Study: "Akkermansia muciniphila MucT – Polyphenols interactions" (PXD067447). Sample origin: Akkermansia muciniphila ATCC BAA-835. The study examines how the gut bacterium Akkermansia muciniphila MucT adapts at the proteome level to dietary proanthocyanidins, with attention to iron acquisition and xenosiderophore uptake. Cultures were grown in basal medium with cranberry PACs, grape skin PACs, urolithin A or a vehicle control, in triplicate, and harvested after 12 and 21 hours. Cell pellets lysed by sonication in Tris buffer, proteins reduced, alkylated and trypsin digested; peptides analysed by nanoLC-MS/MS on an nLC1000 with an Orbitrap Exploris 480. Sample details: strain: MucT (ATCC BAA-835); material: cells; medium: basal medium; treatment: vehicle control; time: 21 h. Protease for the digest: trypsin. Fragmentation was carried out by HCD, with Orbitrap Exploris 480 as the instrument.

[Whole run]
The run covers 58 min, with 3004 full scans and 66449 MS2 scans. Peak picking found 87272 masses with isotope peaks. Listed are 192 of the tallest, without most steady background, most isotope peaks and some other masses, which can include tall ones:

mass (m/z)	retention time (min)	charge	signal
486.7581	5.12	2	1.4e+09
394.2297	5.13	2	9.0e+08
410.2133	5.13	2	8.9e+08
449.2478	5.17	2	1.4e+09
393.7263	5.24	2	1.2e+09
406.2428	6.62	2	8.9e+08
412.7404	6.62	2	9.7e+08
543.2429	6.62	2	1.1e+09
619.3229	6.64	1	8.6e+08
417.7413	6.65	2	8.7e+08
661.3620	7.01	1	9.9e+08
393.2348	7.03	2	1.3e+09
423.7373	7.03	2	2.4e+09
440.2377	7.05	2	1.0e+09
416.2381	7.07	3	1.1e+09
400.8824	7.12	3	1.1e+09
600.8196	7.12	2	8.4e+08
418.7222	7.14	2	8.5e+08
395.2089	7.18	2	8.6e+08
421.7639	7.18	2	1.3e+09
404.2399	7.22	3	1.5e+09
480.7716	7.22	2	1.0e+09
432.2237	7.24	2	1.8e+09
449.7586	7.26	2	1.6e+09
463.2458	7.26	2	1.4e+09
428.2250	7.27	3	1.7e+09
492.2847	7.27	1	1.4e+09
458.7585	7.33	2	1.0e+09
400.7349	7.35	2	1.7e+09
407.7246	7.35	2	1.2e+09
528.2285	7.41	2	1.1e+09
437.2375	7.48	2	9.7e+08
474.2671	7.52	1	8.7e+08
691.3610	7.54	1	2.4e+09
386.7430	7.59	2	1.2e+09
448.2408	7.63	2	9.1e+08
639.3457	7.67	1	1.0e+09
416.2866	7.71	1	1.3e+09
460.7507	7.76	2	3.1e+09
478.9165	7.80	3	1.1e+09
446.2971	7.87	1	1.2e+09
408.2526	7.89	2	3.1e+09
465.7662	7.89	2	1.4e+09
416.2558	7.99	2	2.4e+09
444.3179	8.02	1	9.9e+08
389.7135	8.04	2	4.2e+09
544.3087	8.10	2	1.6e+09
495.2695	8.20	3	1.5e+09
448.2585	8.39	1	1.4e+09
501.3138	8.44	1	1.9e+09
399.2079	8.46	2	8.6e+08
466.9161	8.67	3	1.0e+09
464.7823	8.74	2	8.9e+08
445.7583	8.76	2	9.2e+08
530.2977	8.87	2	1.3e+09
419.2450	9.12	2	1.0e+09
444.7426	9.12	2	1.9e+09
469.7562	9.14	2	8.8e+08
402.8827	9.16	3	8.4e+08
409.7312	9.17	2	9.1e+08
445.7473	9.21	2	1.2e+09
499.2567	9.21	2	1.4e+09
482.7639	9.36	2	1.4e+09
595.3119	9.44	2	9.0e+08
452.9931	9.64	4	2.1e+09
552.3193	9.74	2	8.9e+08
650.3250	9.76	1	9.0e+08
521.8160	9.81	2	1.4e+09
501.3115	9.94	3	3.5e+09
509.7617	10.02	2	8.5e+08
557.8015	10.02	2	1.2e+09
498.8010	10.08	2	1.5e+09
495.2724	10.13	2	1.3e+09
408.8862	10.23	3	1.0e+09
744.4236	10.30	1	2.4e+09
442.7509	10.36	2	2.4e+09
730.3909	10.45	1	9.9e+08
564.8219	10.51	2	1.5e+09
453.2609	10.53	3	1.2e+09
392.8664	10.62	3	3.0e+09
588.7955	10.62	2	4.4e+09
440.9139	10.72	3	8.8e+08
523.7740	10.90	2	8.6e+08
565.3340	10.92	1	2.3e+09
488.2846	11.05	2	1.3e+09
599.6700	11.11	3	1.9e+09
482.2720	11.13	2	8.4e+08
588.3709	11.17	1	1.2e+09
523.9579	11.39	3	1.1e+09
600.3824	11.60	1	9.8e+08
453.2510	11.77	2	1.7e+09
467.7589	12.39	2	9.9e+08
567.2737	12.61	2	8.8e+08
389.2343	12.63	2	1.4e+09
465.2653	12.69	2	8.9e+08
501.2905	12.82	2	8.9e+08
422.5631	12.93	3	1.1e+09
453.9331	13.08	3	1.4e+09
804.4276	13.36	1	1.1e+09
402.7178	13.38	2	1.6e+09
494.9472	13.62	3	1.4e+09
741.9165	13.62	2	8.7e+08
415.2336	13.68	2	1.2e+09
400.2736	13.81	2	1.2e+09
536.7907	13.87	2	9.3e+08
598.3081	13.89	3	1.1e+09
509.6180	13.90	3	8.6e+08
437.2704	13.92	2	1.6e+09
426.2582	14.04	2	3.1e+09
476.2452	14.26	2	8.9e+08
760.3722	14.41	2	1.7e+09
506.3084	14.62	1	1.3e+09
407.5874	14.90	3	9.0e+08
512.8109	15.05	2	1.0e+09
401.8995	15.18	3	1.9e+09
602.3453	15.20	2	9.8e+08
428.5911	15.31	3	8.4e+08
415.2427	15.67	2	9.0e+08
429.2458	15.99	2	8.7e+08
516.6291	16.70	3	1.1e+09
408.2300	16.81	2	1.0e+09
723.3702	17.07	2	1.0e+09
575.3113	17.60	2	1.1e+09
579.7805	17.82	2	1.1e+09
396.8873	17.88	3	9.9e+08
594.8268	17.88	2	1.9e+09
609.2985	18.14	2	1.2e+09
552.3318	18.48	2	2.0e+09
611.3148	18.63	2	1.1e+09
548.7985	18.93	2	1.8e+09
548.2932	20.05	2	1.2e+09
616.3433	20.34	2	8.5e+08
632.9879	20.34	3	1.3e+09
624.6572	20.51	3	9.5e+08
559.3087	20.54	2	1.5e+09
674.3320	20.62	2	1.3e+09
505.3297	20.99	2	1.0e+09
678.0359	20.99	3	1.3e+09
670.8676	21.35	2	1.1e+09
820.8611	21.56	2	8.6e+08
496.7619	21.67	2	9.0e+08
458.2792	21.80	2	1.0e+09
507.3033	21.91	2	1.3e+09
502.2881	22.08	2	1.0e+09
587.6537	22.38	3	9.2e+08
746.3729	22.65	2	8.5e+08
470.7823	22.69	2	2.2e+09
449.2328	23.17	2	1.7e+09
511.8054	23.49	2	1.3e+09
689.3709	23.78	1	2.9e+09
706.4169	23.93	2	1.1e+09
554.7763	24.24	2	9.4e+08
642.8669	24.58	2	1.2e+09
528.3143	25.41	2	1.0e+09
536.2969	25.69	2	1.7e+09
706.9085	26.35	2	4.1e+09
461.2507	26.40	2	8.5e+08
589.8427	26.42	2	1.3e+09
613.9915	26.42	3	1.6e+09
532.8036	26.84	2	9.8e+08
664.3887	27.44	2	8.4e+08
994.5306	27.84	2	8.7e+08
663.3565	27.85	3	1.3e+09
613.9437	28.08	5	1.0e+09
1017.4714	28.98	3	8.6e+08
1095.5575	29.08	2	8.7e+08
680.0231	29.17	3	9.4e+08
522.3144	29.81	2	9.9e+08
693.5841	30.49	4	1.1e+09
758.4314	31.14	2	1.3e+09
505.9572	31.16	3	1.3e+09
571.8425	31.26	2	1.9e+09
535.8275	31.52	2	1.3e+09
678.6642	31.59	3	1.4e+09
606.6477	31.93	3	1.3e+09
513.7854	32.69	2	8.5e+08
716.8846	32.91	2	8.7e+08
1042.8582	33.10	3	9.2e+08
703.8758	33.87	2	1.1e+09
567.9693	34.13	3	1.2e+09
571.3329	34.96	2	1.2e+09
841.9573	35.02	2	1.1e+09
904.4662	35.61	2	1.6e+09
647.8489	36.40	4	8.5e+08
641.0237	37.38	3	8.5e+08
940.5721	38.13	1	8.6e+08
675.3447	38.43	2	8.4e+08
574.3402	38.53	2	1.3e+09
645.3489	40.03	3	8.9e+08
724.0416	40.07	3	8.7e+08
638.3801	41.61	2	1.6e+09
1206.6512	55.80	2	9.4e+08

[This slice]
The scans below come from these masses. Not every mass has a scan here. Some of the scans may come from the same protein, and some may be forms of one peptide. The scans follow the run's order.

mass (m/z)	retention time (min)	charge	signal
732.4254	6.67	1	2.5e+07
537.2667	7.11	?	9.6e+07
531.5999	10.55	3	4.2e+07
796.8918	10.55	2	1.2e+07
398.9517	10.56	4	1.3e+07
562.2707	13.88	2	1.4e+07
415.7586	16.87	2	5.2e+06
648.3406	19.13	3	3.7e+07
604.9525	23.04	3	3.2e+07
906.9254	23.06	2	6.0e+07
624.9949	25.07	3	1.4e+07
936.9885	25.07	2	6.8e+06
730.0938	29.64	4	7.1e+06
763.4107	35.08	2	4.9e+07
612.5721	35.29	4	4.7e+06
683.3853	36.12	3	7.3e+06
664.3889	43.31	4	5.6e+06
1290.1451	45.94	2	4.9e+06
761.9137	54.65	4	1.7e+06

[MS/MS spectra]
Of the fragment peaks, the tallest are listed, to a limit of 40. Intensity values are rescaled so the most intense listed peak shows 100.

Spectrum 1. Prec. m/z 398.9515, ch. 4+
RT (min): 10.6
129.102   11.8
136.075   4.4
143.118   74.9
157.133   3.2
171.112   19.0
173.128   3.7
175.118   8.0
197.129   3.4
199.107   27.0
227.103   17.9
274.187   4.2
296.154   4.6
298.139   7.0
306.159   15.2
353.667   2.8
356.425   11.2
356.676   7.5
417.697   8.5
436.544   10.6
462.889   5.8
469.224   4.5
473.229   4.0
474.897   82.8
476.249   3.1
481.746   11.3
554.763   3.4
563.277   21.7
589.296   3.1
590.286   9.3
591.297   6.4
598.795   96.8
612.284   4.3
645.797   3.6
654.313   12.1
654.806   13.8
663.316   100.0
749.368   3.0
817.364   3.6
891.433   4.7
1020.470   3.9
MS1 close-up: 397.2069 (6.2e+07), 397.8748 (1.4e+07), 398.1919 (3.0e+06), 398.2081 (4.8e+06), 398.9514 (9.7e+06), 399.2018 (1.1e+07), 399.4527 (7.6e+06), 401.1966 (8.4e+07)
Top candidate: AVPEAYKQDREMR
Chance of being right: 99%
Source protein: Capsular exopolysaccharide family (Amuc_1413, B2UKW3)
Annotation: imm. Y at 136.075, a2 at 143.118, b2 at 171.112, y1 at 175.118, internal VP at 197.129, internal PE-CO at 199.107, internal PE at 227.103, y4 2+ at 296.154, internal PEA at 298.139, y2 at 306.159, y5 2+ at 353.667, y11 4+ at 356.425, y11 4+ 13C at 356.676, y6 2+ at 417.697, y7-NH3 2+ at 473.229, y11 3+ at 474.897, y7 2+ at 481.746, y8-NH3 2+ at 554.763, y8 2+ at 563.277, internal PEAYK at 589.296, y9-NH3 2+ at 590.286, y4 at 591.297, y9 2+ at 598.795, y10-H2O 2+ at 654.313, y10-NH3 2+ at 654.806, y10 2+ at 663.316, y6-NH3 at 817.364

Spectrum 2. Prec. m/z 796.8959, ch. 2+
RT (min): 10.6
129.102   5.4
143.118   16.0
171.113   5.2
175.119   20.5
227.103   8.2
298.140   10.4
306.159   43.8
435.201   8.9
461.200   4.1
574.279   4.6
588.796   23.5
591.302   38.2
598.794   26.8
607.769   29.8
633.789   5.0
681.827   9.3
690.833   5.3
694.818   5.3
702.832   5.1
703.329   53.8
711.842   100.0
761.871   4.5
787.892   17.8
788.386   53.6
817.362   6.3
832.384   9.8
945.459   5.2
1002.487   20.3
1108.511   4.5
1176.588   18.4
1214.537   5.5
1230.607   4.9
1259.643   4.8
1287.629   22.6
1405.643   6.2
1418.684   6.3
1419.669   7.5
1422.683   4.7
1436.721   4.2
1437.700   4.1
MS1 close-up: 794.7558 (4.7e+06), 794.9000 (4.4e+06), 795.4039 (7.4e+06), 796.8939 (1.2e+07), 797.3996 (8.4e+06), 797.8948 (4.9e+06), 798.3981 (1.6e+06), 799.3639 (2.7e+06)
Same neutral mass as scan 1, in a different charge state and at about the same time. Shared peaks include scan 1's b2, y1, y2, y4 and y9 2+.
Top candidate: AVPEAYKQDREMR
Chance of being right: 99%
Source protein: Capsular exopolysaccharide family (Amuc_1413, B2UKW3)
Annotation: a2 at 143.118, b2 at 171.113, y1 at 175.119, internal PE at 227.103, internal PEA at 298.140, y2 at 306.159, y3 at 435.201, internal PEAY at 461.200, y4-NH3 at 574.279, y4 at 591.302, y9 2+ at 598.794, y11-H2O 2+ at 702.832, y11-NH3 2+ at 703.329, y11 2+ at 711.842, precursor-H2O 2+ at 787.892, precursor-NH3 2+ at 788.386, y6-NH3 at 817.362, y7-NH3 at 945.459, b9 at 1002.487, y8-NH3 at 1108.511, a11 at 1259.643, b11 at 1287.629, y11-NH3 at 1405.643, y11 at 1422.683

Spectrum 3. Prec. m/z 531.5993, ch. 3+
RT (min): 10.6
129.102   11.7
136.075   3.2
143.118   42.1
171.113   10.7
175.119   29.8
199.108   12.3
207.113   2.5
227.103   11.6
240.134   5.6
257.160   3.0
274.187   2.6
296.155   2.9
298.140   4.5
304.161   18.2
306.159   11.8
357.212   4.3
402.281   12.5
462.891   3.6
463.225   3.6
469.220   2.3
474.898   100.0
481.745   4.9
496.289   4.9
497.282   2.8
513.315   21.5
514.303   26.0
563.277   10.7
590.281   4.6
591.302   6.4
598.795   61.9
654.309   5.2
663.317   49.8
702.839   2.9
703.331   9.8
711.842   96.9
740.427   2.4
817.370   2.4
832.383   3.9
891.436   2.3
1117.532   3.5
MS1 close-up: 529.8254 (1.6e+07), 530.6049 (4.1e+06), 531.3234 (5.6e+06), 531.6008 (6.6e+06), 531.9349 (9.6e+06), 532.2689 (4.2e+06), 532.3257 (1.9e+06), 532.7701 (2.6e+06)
The same neutral mass as scan 1, at another charge and at about the same time. The peaks in common include that scan's y2, y4, y4 2+, y7 2+, y8 2+, y9 2+, y10 2+ and y11 3+.
Top candidate: AVPEAYKQDREMR
Chance of being right: 99%
Source protein: Capsular exopolysaccharide family (Amuc_1413, B2UKW3)
Annotation: imm. Y at 136.075, a2 at 143.118, b2 at 171.113, y1 at 175.119, internal PE-CO at 199.108, internal PE at 227.103, internal KQ at 257.160, y4 2+ at 296.155, internal PEA at 298.140, y2 at 306.159, y11 3+ at 474.898, y7 2+ at 481.745, y8 2+ at 563.277, y9-NH3 2+ at 590.281, y4 at 591.302, y9 2+ at 598.795, y10-H2O 2+ at 654.309, y10 2+ at 663.317, y11-H2O 2+ at 702.839, y11-NH3 2+ at 703.331, y11 2+ at 711.842

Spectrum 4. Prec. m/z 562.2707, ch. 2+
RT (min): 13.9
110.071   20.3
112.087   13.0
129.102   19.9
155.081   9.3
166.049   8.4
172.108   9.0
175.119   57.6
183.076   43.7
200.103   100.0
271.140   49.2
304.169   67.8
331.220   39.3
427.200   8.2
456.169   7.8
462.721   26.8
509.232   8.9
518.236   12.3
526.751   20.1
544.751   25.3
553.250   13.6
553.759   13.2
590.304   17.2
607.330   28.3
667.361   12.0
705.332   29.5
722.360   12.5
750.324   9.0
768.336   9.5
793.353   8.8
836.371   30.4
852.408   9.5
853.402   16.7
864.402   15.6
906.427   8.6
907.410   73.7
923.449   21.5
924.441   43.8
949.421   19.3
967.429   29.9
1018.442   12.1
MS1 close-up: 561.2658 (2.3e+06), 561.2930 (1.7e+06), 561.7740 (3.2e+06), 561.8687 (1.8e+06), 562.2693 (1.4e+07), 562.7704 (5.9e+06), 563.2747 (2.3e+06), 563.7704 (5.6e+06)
Top candidate: AQAMDFERR
Chance of being right: 99%
Source protein: Capsular exopolysaccharide family (Amuc_1413, B2UKW3)
Annotation: imm. R-NH3 at 112.087, a2 at 172.108, y1 at 175.119, b2-NH3 at 183.076, b2 at 200.103, b3 at 271.140, y4 2+ at 304.169, y2 at 331.220, y6 2+ at 427.200, y7 2+ at 462.721, y8-NH3 2+ at 518.236, y8 2+ at 526.751, precursor-NH3 2+ at 553.759, y4-NH3 at 590.304, y4 at 607.330, y5-NH3 at 705.332, y5 at 722.360, y6-NH3 at 836.371, y6 at 853.402, y7-H2O at 906.427, y7-NH3 at 907.410, y7 at 924.441, b8 at 949.421

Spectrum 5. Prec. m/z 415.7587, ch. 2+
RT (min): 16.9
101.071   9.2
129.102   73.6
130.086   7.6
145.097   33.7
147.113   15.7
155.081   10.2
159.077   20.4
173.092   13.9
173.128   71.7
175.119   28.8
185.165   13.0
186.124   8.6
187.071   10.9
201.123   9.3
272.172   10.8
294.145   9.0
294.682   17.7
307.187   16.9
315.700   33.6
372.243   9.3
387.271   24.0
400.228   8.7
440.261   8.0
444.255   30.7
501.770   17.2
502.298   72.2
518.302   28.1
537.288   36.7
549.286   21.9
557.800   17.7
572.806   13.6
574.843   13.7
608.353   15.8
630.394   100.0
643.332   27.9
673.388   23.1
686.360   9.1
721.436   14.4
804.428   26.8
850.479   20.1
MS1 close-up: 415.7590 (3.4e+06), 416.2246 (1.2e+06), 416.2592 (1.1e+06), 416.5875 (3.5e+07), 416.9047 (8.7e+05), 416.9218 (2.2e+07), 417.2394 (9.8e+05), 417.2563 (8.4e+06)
Top candidate: SLKDVLR
Chance of being right: 99%
Source protein: Capsular exopolysaccharide family (Amuc_1413, B2UKW3)
Annotation: a2 at 173.128, y1 at 175.119, b2 at 201.123, y5-NH3 2+ at 307.187, y5 2+ at 315.700, y6 2+ at 372.243, y3 at 387.271, y4 at 502.298, y5 at 630.394

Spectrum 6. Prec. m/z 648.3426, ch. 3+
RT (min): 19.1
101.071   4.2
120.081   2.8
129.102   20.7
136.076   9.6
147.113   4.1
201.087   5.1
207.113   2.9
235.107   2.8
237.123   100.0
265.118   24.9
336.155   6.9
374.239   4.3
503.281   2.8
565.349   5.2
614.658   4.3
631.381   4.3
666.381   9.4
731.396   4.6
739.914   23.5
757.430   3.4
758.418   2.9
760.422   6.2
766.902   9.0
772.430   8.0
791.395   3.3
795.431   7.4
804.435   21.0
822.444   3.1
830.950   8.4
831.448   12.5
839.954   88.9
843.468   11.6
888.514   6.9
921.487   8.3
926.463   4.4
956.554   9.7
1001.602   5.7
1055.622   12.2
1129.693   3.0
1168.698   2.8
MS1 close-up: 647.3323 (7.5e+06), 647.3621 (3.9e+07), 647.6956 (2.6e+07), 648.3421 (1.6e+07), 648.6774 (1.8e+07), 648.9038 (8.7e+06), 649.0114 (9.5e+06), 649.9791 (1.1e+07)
Top candidate: TYAEFSDKLKEKENLK
Chance of being right: 99%
Source protein: Capsular exopolysaccharide family (Amuc_1413, B2UKW3)
Annotation: imm. F at 120.081, y1-H2O at 129.102, imm. Y at 136.076, y1 at 147.113, internal AE at 201.087, internal YA-CO at 207.113, internal YA at 235.107, a2 at 237.123, b2 at 265.118, b3 at 336.155, y3 at 374.239, y4 at 503.281, y9 2+ at 565.349, y15 3+ at 614.658, y5 at 631.381, y11 2+ at 666.381, y12-NH3 2+ at 731.396, y12 2+ at 739.914, y6 at 760.422, y13-H2O 2+ at 795.431, y13 2+ at 804.435, y14-H2O 2+ at 830.950, y14-H2O 2+ 13C at 831.448, y14 2+ at 839.954, y7 at 888.514, y15 2+ at 921.487, y8 at 1001.602, y9 at 1129.693
Probable second peptide in the scan: KIVIASTAPQIR (2+, m/z 648.90): y7 at 772.430, y8 at 843.468, y9 at 956.554, y10 at 1055.622, y11 at 1168.698

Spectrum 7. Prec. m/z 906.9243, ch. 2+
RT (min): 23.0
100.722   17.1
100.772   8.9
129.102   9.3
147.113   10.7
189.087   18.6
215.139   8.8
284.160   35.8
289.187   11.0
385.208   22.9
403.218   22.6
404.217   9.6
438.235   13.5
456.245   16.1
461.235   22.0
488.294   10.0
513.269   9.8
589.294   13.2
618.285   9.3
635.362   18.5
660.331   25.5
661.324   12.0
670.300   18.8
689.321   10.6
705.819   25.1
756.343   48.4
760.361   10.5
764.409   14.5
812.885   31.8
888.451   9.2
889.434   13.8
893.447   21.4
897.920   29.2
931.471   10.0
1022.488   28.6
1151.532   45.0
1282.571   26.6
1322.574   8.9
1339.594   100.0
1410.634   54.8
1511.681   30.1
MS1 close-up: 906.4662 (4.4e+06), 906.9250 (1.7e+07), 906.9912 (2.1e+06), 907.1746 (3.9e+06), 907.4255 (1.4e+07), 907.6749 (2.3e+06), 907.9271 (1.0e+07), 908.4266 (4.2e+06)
Top candidate: STLTAGMEEEEFRNAK
Chance of being right: 99%
Source protein: Capsular exopolysaccharide family (Amuc_1413, B2UKW3)
Annotation: y1-H2O at 129.102, y1 at 147.113, b2 at 189.087, internal TL at 215.139, b3-H2O at 284.160, b4-H2O at 385.208, b4 at 403.218, b5-H2O at 456.245, y4 at 488.294, b6-H2O at 513.269, y5 at 635.362, y11 2+ at 670.300, y12 2+ at 705.819, y13 2+ at 756.343, y6 at 764.409, y14 2+ at 812.885, y7 at 893.447, precursor-H2O 2+ at 897.920, y8 at 1022.488, y9 at 1151.532, y10 at 1282.571, y11-NH3 at 1322.574, y11 at 1339.594, y12 at 1410.634, y13 at 1511.681

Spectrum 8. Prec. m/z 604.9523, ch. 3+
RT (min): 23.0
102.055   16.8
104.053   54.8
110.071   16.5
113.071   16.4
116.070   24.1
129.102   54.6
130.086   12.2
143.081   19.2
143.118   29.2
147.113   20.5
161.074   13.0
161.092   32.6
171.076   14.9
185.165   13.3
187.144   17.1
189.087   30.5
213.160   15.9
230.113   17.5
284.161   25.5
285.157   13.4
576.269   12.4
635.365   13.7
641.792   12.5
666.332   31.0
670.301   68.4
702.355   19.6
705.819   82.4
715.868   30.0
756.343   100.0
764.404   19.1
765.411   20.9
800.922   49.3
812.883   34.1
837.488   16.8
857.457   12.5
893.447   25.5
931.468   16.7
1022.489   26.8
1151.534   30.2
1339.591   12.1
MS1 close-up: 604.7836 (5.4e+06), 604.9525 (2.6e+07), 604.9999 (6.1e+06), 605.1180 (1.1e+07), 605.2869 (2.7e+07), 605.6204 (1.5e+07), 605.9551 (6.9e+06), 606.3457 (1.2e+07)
Same neutral mass as scan 7, at another charge and at about the same time. Shared peaks include scan 7's y7, y8, y9, y11, y11 2+, y12 2+, y13 2+ and y14 2+.
Top candidate: STLTAGMEEEEFRNAK
Chance of being right: 99%
Source protein: Capsular exopolysaccharide family (Amuc_1413, B2UKW3)
Annotation: imm. E at 102.055, imm. M at 104.053, y1-H2O at 129.102, y1-NH3 at 130.086, y1 at 147.113, a2 at 161.092, b2-H2O at 171.076, b2 at 189.087, internal TAG at 230.113, b3-H2O at 284.161, y9 2+ at 576.269, y5 at 635.365, y10 2+ at 641.792, y11 2+ at 670.301, y12 2+ at 705.819, y13 2+ at 756.343, y6 at 764.404, y14 2+ at 812.883, y7 at 893.447, y8 at 1022.489, y9 at 1151.534, y11 at 1339.591

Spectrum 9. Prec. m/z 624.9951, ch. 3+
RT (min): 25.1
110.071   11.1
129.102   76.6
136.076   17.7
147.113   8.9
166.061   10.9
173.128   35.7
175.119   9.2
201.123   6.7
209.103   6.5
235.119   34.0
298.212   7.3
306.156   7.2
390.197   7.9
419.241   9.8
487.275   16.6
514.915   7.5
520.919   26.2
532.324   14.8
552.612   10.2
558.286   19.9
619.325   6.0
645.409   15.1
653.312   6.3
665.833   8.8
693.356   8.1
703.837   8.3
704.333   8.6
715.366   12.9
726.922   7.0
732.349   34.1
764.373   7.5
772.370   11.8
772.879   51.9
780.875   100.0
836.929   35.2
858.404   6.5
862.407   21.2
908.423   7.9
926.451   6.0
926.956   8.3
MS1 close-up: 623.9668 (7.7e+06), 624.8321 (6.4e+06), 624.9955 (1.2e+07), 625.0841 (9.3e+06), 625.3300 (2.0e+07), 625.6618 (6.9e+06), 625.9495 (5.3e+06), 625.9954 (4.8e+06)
Top candidate: SLKDVLREQEDAVNEK
Chance of being right: 90%
Source protein: Capsular exopolysaccharide family (Amuc_1413, B2UKW3)
Annotation: y1-H2O at 129.102, y1 at 147.113, a2 at 173.128, b2 at 201.123, y3 at 390.197, y14 3+ at 558.286, y11 2+ at 665.833, y12 2+ at 715.366, y13-NH3 2+ at 764.373, y13 2+ at 772.879, y14 2+ at 836.929
Probable second peptide in the scan: PHALLLKYPGTNCDVETERALR (4+, m/z 624.83): y1 at 175.119, b2 at 235.119, b3 at 306.156, b4 at 419.241, b5 at 532.324, b6 at 645.409

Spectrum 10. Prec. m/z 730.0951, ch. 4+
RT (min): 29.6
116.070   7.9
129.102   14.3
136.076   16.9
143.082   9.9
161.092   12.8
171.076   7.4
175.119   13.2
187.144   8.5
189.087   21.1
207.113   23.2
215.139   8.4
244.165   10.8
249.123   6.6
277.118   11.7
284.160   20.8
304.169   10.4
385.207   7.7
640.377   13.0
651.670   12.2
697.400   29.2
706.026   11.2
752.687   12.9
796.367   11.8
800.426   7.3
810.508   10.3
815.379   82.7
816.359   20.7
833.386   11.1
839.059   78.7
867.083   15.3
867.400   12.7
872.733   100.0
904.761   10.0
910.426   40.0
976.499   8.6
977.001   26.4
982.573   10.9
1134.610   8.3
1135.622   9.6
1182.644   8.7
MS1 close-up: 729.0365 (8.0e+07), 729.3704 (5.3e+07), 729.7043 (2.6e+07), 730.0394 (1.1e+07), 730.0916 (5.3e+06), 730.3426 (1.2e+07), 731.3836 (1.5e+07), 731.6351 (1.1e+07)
Top candidate: STLTAGMEEEEFRNAKAQAMDFERR
Chance of being right: 90%
Source protein: Capsular exopolysaccharide family (Amuc_1413, B2UKW3)
Annotation: a2 at 161.092, b2-H2O at 171.076, y1 at 175.119, internal TL-CO at 187.144, b2 at 189.087, internal TL at 215.139, internal EF-CO at 249.123, internal EF at 277.118, b3-H2O at 284.160, y4 2+ at 304.169, b4-H2O at 385.207, y18 3+ at 752.687, y19 3+ at 796.367, y20 3+ at 815.379, y21 3+ at 839.059, y22 3+ at 872.733, y23 3+ at 910.426

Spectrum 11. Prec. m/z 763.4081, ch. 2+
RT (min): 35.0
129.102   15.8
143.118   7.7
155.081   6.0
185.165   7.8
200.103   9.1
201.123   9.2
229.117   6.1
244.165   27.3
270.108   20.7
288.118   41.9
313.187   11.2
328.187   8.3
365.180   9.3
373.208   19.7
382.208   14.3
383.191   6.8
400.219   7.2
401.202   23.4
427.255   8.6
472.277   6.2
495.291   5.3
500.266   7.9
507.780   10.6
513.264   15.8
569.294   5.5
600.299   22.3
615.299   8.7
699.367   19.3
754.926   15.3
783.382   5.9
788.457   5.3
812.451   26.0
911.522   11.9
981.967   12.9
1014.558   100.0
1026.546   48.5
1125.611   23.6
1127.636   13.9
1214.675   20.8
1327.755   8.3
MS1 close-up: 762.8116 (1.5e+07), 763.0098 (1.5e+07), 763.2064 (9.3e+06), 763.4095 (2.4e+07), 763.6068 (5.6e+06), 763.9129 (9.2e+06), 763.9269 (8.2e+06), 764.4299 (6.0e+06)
Top candidate: ATDLVDVIVSGPDPK
Chance of being right: 99%
Source protein: Capsular exopolysaccharide family (Amuc_1413, B2UKW3)
Annotation: y1-H2O at 129.102, b2-H2O at 155.081, internal DL-CO at 201.123, internal DL at 229.117, y2 at 244.165, b3-H2O at 270.108, b3 at 288.118, internal DLV at 328.187, a4 at 373.208, b4-H2O at 383.191, b4 at 401.202, internal LVDV at 427.255, a5 at 472.277, b5 at 500.266, y5 at 513.264, y6 at 600.299, b6 at 615.299, y7 at 699.367, y8 at 812.451, y9 at 911.522, y10 at 1026.546, y11 at 1125.611
Probable second peptide in the scan: QALSLPEIQTAISR (2+, m/z 763.93): b2 at 200.103, b3 at 313.187, b4 at 400.219, y7 at 788.457, y9 at 1014.558, y10 at 1127.636, y11 at 1214.675, y12 at 1327.755

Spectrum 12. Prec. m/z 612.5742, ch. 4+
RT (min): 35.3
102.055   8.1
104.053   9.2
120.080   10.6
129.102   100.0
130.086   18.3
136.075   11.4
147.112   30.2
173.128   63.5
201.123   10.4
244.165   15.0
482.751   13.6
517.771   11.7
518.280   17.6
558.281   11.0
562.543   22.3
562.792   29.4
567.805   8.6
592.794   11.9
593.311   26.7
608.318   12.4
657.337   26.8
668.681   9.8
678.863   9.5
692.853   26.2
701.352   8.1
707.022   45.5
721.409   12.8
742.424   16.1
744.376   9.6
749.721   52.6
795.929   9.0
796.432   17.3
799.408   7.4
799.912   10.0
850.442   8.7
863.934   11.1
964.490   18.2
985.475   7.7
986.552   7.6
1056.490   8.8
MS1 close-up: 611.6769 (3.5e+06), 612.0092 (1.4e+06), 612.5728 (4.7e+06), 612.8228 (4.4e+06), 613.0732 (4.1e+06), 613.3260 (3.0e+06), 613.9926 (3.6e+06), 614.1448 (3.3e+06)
Against scan 9, the neutral mass is about 574.30 Da heavier. Shared peaks include that scan's b2 and y1. Moved by the same mass, divided by the ion's charge: scan 9's y3 to 964.490 (y8 here), y14 3+ to 749.721 (y19 3+ here).
Top candidate: SLKDVLREQEDAVNEKMMALK
Chance of being right: 99%
Source protein: Capsular exopolysaccharide family (Amuc_1413, B2UKW3)
Annotation: imm. E at 102.055, imm. M at 104.053, y1-H2O at 129.102, y1-NH3 at 130.086, y1 at 147.112, a2 at 173.128, b2 at 201.123, y8 2+ at 482.751, y19 4+ at 562.543, y19 4+ 13C at 562.792, y10 2+ at 567.805, y5 at 593.311, precursor-NH3 4+ at 608.318, b11 2+ at 657.337, y17 3+ at 668.681, b12 2+ at 692.853, y18 3+ at 707.022, y6 at 721.409, y19 3+ at 749.721, b14 2+ at 799.408, b14 2+ 13C at 799.912, y7 at 850.442, b15 2+ at 863.934, y8 at 964.490

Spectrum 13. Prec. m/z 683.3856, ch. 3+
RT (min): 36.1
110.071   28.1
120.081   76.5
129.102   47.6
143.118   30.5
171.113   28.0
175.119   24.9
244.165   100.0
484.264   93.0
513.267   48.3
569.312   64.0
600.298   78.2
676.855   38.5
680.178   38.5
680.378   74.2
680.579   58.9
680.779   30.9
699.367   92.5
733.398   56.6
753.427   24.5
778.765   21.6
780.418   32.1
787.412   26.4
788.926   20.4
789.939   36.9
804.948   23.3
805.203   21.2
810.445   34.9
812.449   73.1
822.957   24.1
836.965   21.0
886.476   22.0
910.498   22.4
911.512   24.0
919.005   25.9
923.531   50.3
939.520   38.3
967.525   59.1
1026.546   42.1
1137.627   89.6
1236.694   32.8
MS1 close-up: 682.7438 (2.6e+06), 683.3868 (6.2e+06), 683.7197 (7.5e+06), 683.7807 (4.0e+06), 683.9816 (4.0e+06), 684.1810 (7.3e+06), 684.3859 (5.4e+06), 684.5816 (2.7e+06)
Compared with scan 11, this peptide measures about 522.33 Da heavier. Recurring here: scan 11's y2, y5, y6, y7, y8, y9 and y10. Moved by the same mass: scan 11's b3 to 810.445 (b8 here), b4 to 923.531 (b9 here), b6 to 1137.627 (b11 here).
Top candidate: VAPVRATDLVDVIVSGPDPK
Chance of being right: 99%
Source protein: Capsular exopolysaccharide family (Amuc_1413, B2UKW3)
Annotation: y1-H2O at 129.102, a2 at 143.118, b2 at 171.113, y2 at 244.165, y5 at 513.267, b11 2+ at 569.312, y6 at 600.298, y7 at 699.367, b8 at 810.445, y8 at 812.449, b17-NH3 2+ at 836.965, y9 at 911.512, b9 at 923.531, y18 2+ at 939.520, y10 at 1026.546, b11 at 1137.627, b12 at 1236.694

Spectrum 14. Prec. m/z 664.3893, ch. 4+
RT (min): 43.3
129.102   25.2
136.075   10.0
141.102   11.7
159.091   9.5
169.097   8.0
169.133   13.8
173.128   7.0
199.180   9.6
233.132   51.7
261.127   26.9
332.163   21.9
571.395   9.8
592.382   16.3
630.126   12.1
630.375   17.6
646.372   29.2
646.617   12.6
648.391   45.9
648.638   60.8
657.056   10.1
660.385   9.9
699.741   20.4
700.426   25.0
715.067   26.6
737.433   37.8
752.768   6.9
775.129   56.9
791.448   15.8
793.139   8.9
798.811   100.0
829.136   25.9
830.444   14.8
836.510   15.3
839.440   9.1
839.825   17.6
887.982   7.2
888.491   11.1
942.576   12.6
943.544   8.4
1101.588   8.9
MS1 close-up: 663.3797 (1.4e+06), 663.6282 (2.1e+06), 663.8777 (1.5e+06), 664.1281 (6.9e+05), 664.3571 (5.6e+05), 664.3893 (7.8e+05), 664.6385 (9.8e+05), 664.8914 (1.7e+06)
Top candidate: M(ox)LALLETERILGDKLNKELIGLR
Chance of being right: 90%
Source protein: Capsular exopolysaccharide family (Amuc_1413, B2UKW3)
Annotation: a2 at 233.132, b2 at 261.127, b3 at 332.163, y5 at 571.395, y10 2+ at 592.382, precursor-CH4SO 4+ at 648.391, precursor-CH4SO 4+ 13C at 648.638, y18 3+ at 699.741, y19 3+ at 737.433, y20 3+ at 775.129, b14-H2O 2+ at 791.448, y21 3+ at 798.811, y22 3+ at 836.510, y8 at 942.576

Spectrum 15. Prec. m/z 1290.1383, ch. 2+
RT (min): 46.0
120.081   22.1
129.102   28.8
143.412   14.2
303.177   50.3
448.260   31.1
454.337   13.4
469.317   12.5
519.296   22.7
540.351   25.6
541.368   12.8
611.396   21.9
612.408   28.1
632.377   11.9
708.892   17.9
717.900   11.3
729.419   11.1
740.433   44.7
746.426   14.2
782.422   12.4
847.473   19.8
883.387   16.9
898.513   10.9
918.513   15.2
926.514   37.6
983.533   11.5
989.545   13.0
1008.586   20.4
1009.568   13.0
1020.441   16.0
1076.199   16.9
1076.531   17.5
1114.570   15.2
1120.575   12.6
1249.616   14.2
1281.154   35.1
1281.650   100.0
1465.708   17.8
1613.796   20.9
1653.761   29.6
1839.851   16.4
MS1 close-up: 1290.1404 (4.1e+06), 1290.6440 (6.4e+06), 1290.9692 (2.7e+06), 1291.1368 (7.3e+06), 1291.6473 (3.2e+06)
Top candidate: KLNLAAEWGMTDEMAATNLAGMIK
Chance of being right: 99%
Source protein: Capsular exopolysaccharide family (Amuc_1413, B2UKW3)
Annotation: y1-H2O at 129.102, y4 at 448.260, b4 at 469.317, y5 at 519.296, b5 at 540.351, b6 at 611.396, y6 at 632.377, b7 at 740.433, y7 at 746.426, y8 at 847.473, a8 at 898.513, y9 at 918.513, b8 at 926.514, b9 at 983.533, y10 at 989.545, b10 at 1114.570, y11 at 1120.575, y12 at 1249.616, y14 at 1465.708, y16 at 1653.761, y17 at 1839.851

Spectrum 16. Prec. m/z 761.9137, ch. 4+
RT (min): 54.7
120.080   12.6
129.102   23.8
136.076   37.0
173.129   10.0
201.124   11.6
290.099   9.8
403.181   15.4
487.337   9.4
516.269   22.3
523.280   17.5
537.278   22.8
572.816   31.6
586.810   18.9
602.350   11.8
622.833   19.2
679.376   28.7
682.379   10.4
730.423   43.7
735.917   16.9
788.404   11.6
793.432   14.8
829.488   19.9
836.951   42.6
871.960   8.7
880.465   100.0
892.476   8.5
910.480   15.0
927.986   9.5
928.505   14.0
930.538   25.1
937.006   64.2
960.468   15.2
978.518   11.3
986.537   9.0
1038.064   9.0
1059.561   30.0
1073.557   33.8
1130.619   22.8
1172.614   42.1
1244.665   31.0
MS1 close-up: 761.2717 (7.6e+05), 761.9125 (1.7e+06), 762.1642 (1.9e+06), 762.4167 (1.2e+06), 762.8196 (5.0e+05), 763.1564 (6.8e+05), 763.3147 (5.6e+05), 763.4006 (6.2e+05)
Top candidate: LPDDKLLDYVISSDLLNAETVGADALRK
Chance of being right: 99%
Source protein: Capsular exopolysaccharide family (Amuc_1413, B2UKW3)
Annotation: y1-H2O at 129.102, imm. Y at 136.076, internal IS-CO at 173.129, internal IS at 201.124, internal SSD at 290.099, internal ISSD at 403.181, y4 at 487.337, b9 2+ at 537.278, b10 2+ at 586.810, y12 2+ at 622.833, y13 2+ at 679.376, b6 at 682.379, y7 at 730.423, y14 2+ at 735.917, y15 2+ at 793.432, y8 at 829.488, y16 2+ at 836.951, y17-NH3 2+ at 871.960, y17 2+ at 880.465, b8-H2O at 892.476, b8 at 910.480, y18-H2O 2+ at 927.986, y18-NH3 2+ at 928.505, y9 at 930.538, y18 2+ at 937.006, y19 2+ at 986.537, b9 at 1073.557, y11 at 1130.619, b10 at 1172.614, y12 at 1244.665

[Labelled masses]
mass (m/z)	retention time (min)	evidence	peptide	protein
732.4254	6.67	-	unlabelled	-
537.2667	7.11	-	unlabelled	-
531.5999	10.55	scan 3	AVPEAYKQDREMR	Capsular exopolysaccharide family (B2UKW3)
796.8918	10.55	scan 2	AVPEAYKQDREMR	Capsular exopolysaccharide family (B2UKW3)
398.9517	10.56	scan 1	AVPEAYKQDREMR	Capsular exopolysaccharide family (B2UKW3)
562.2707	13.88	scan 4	AQAMDFERR	Capsular exopolysaccharide family (B2UKW3)
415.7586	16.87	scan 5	SLKDVLR	Capsular exopolysaccharide family (B2UKW3)
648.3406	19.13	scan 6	TYAEFSDKLKEKENLK	Capsular exopolysaccharide family (B2UKW3)
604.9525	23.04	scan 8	STLTAGMEEEEFRNAK	Capsular exopolysaccharide family (B2UKW3)
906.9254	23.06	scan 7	STLTAGMEEEEFRNAK	Capsular exopolysaccharide family (B2UKW3)
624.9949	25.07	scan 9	SLKDVLREQEDAVNEK	Capsular exopolysaccharide family (B2UKW3)
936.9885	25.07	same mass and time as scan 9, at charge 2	SLKDVLREQEDAVNEK	Capsular exopolysaccharide family (B2UKW3)
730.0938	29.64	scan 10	STLTAGMEEEEFRNAKAQAMDFERR	Capsular exopolysaccharide family (B2UKW3)
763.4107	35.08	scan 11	ATDLVDVIVSGPDPK	Capsular exopolysaccharide family (B2UKW3)
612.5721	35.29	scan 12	SLKDVLREQEDAVNEKMMALK	Capsular exopolysaccharide family (B2UKW3)
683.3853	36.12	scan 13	VAPVRATDLVDVIVSGPDPK	Capsular exopolysaccharide family (B2UKW3)
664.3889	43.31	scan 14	M(ox)LALLETERILGDKLNKELIGLR	Capsular exopolysaccharide family (B2UKW3)
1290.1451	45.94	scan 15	KLNLAAEWGMTDEMAATNLAGMIK	Capsular exopolysaccharide family (B2UKW3)
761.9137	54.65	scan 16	LPDDKLLDYVISSDLLNAETVGADALRK	Capsular exopolysaccharide family (B2UKW3)

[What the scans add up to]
- Scans 1, 2, 3, 4, 5, 6, 7, 8, 9, 10, 11, 12, 13, 14, 15 and 16: 13 peptides of Capsular exopolysaccharide family (Amuc_1413, B2UKW3). These scans cover residues 104-147, 155-167, 178-198, 218-242, 256-299 and 310-332 of its 735 residues.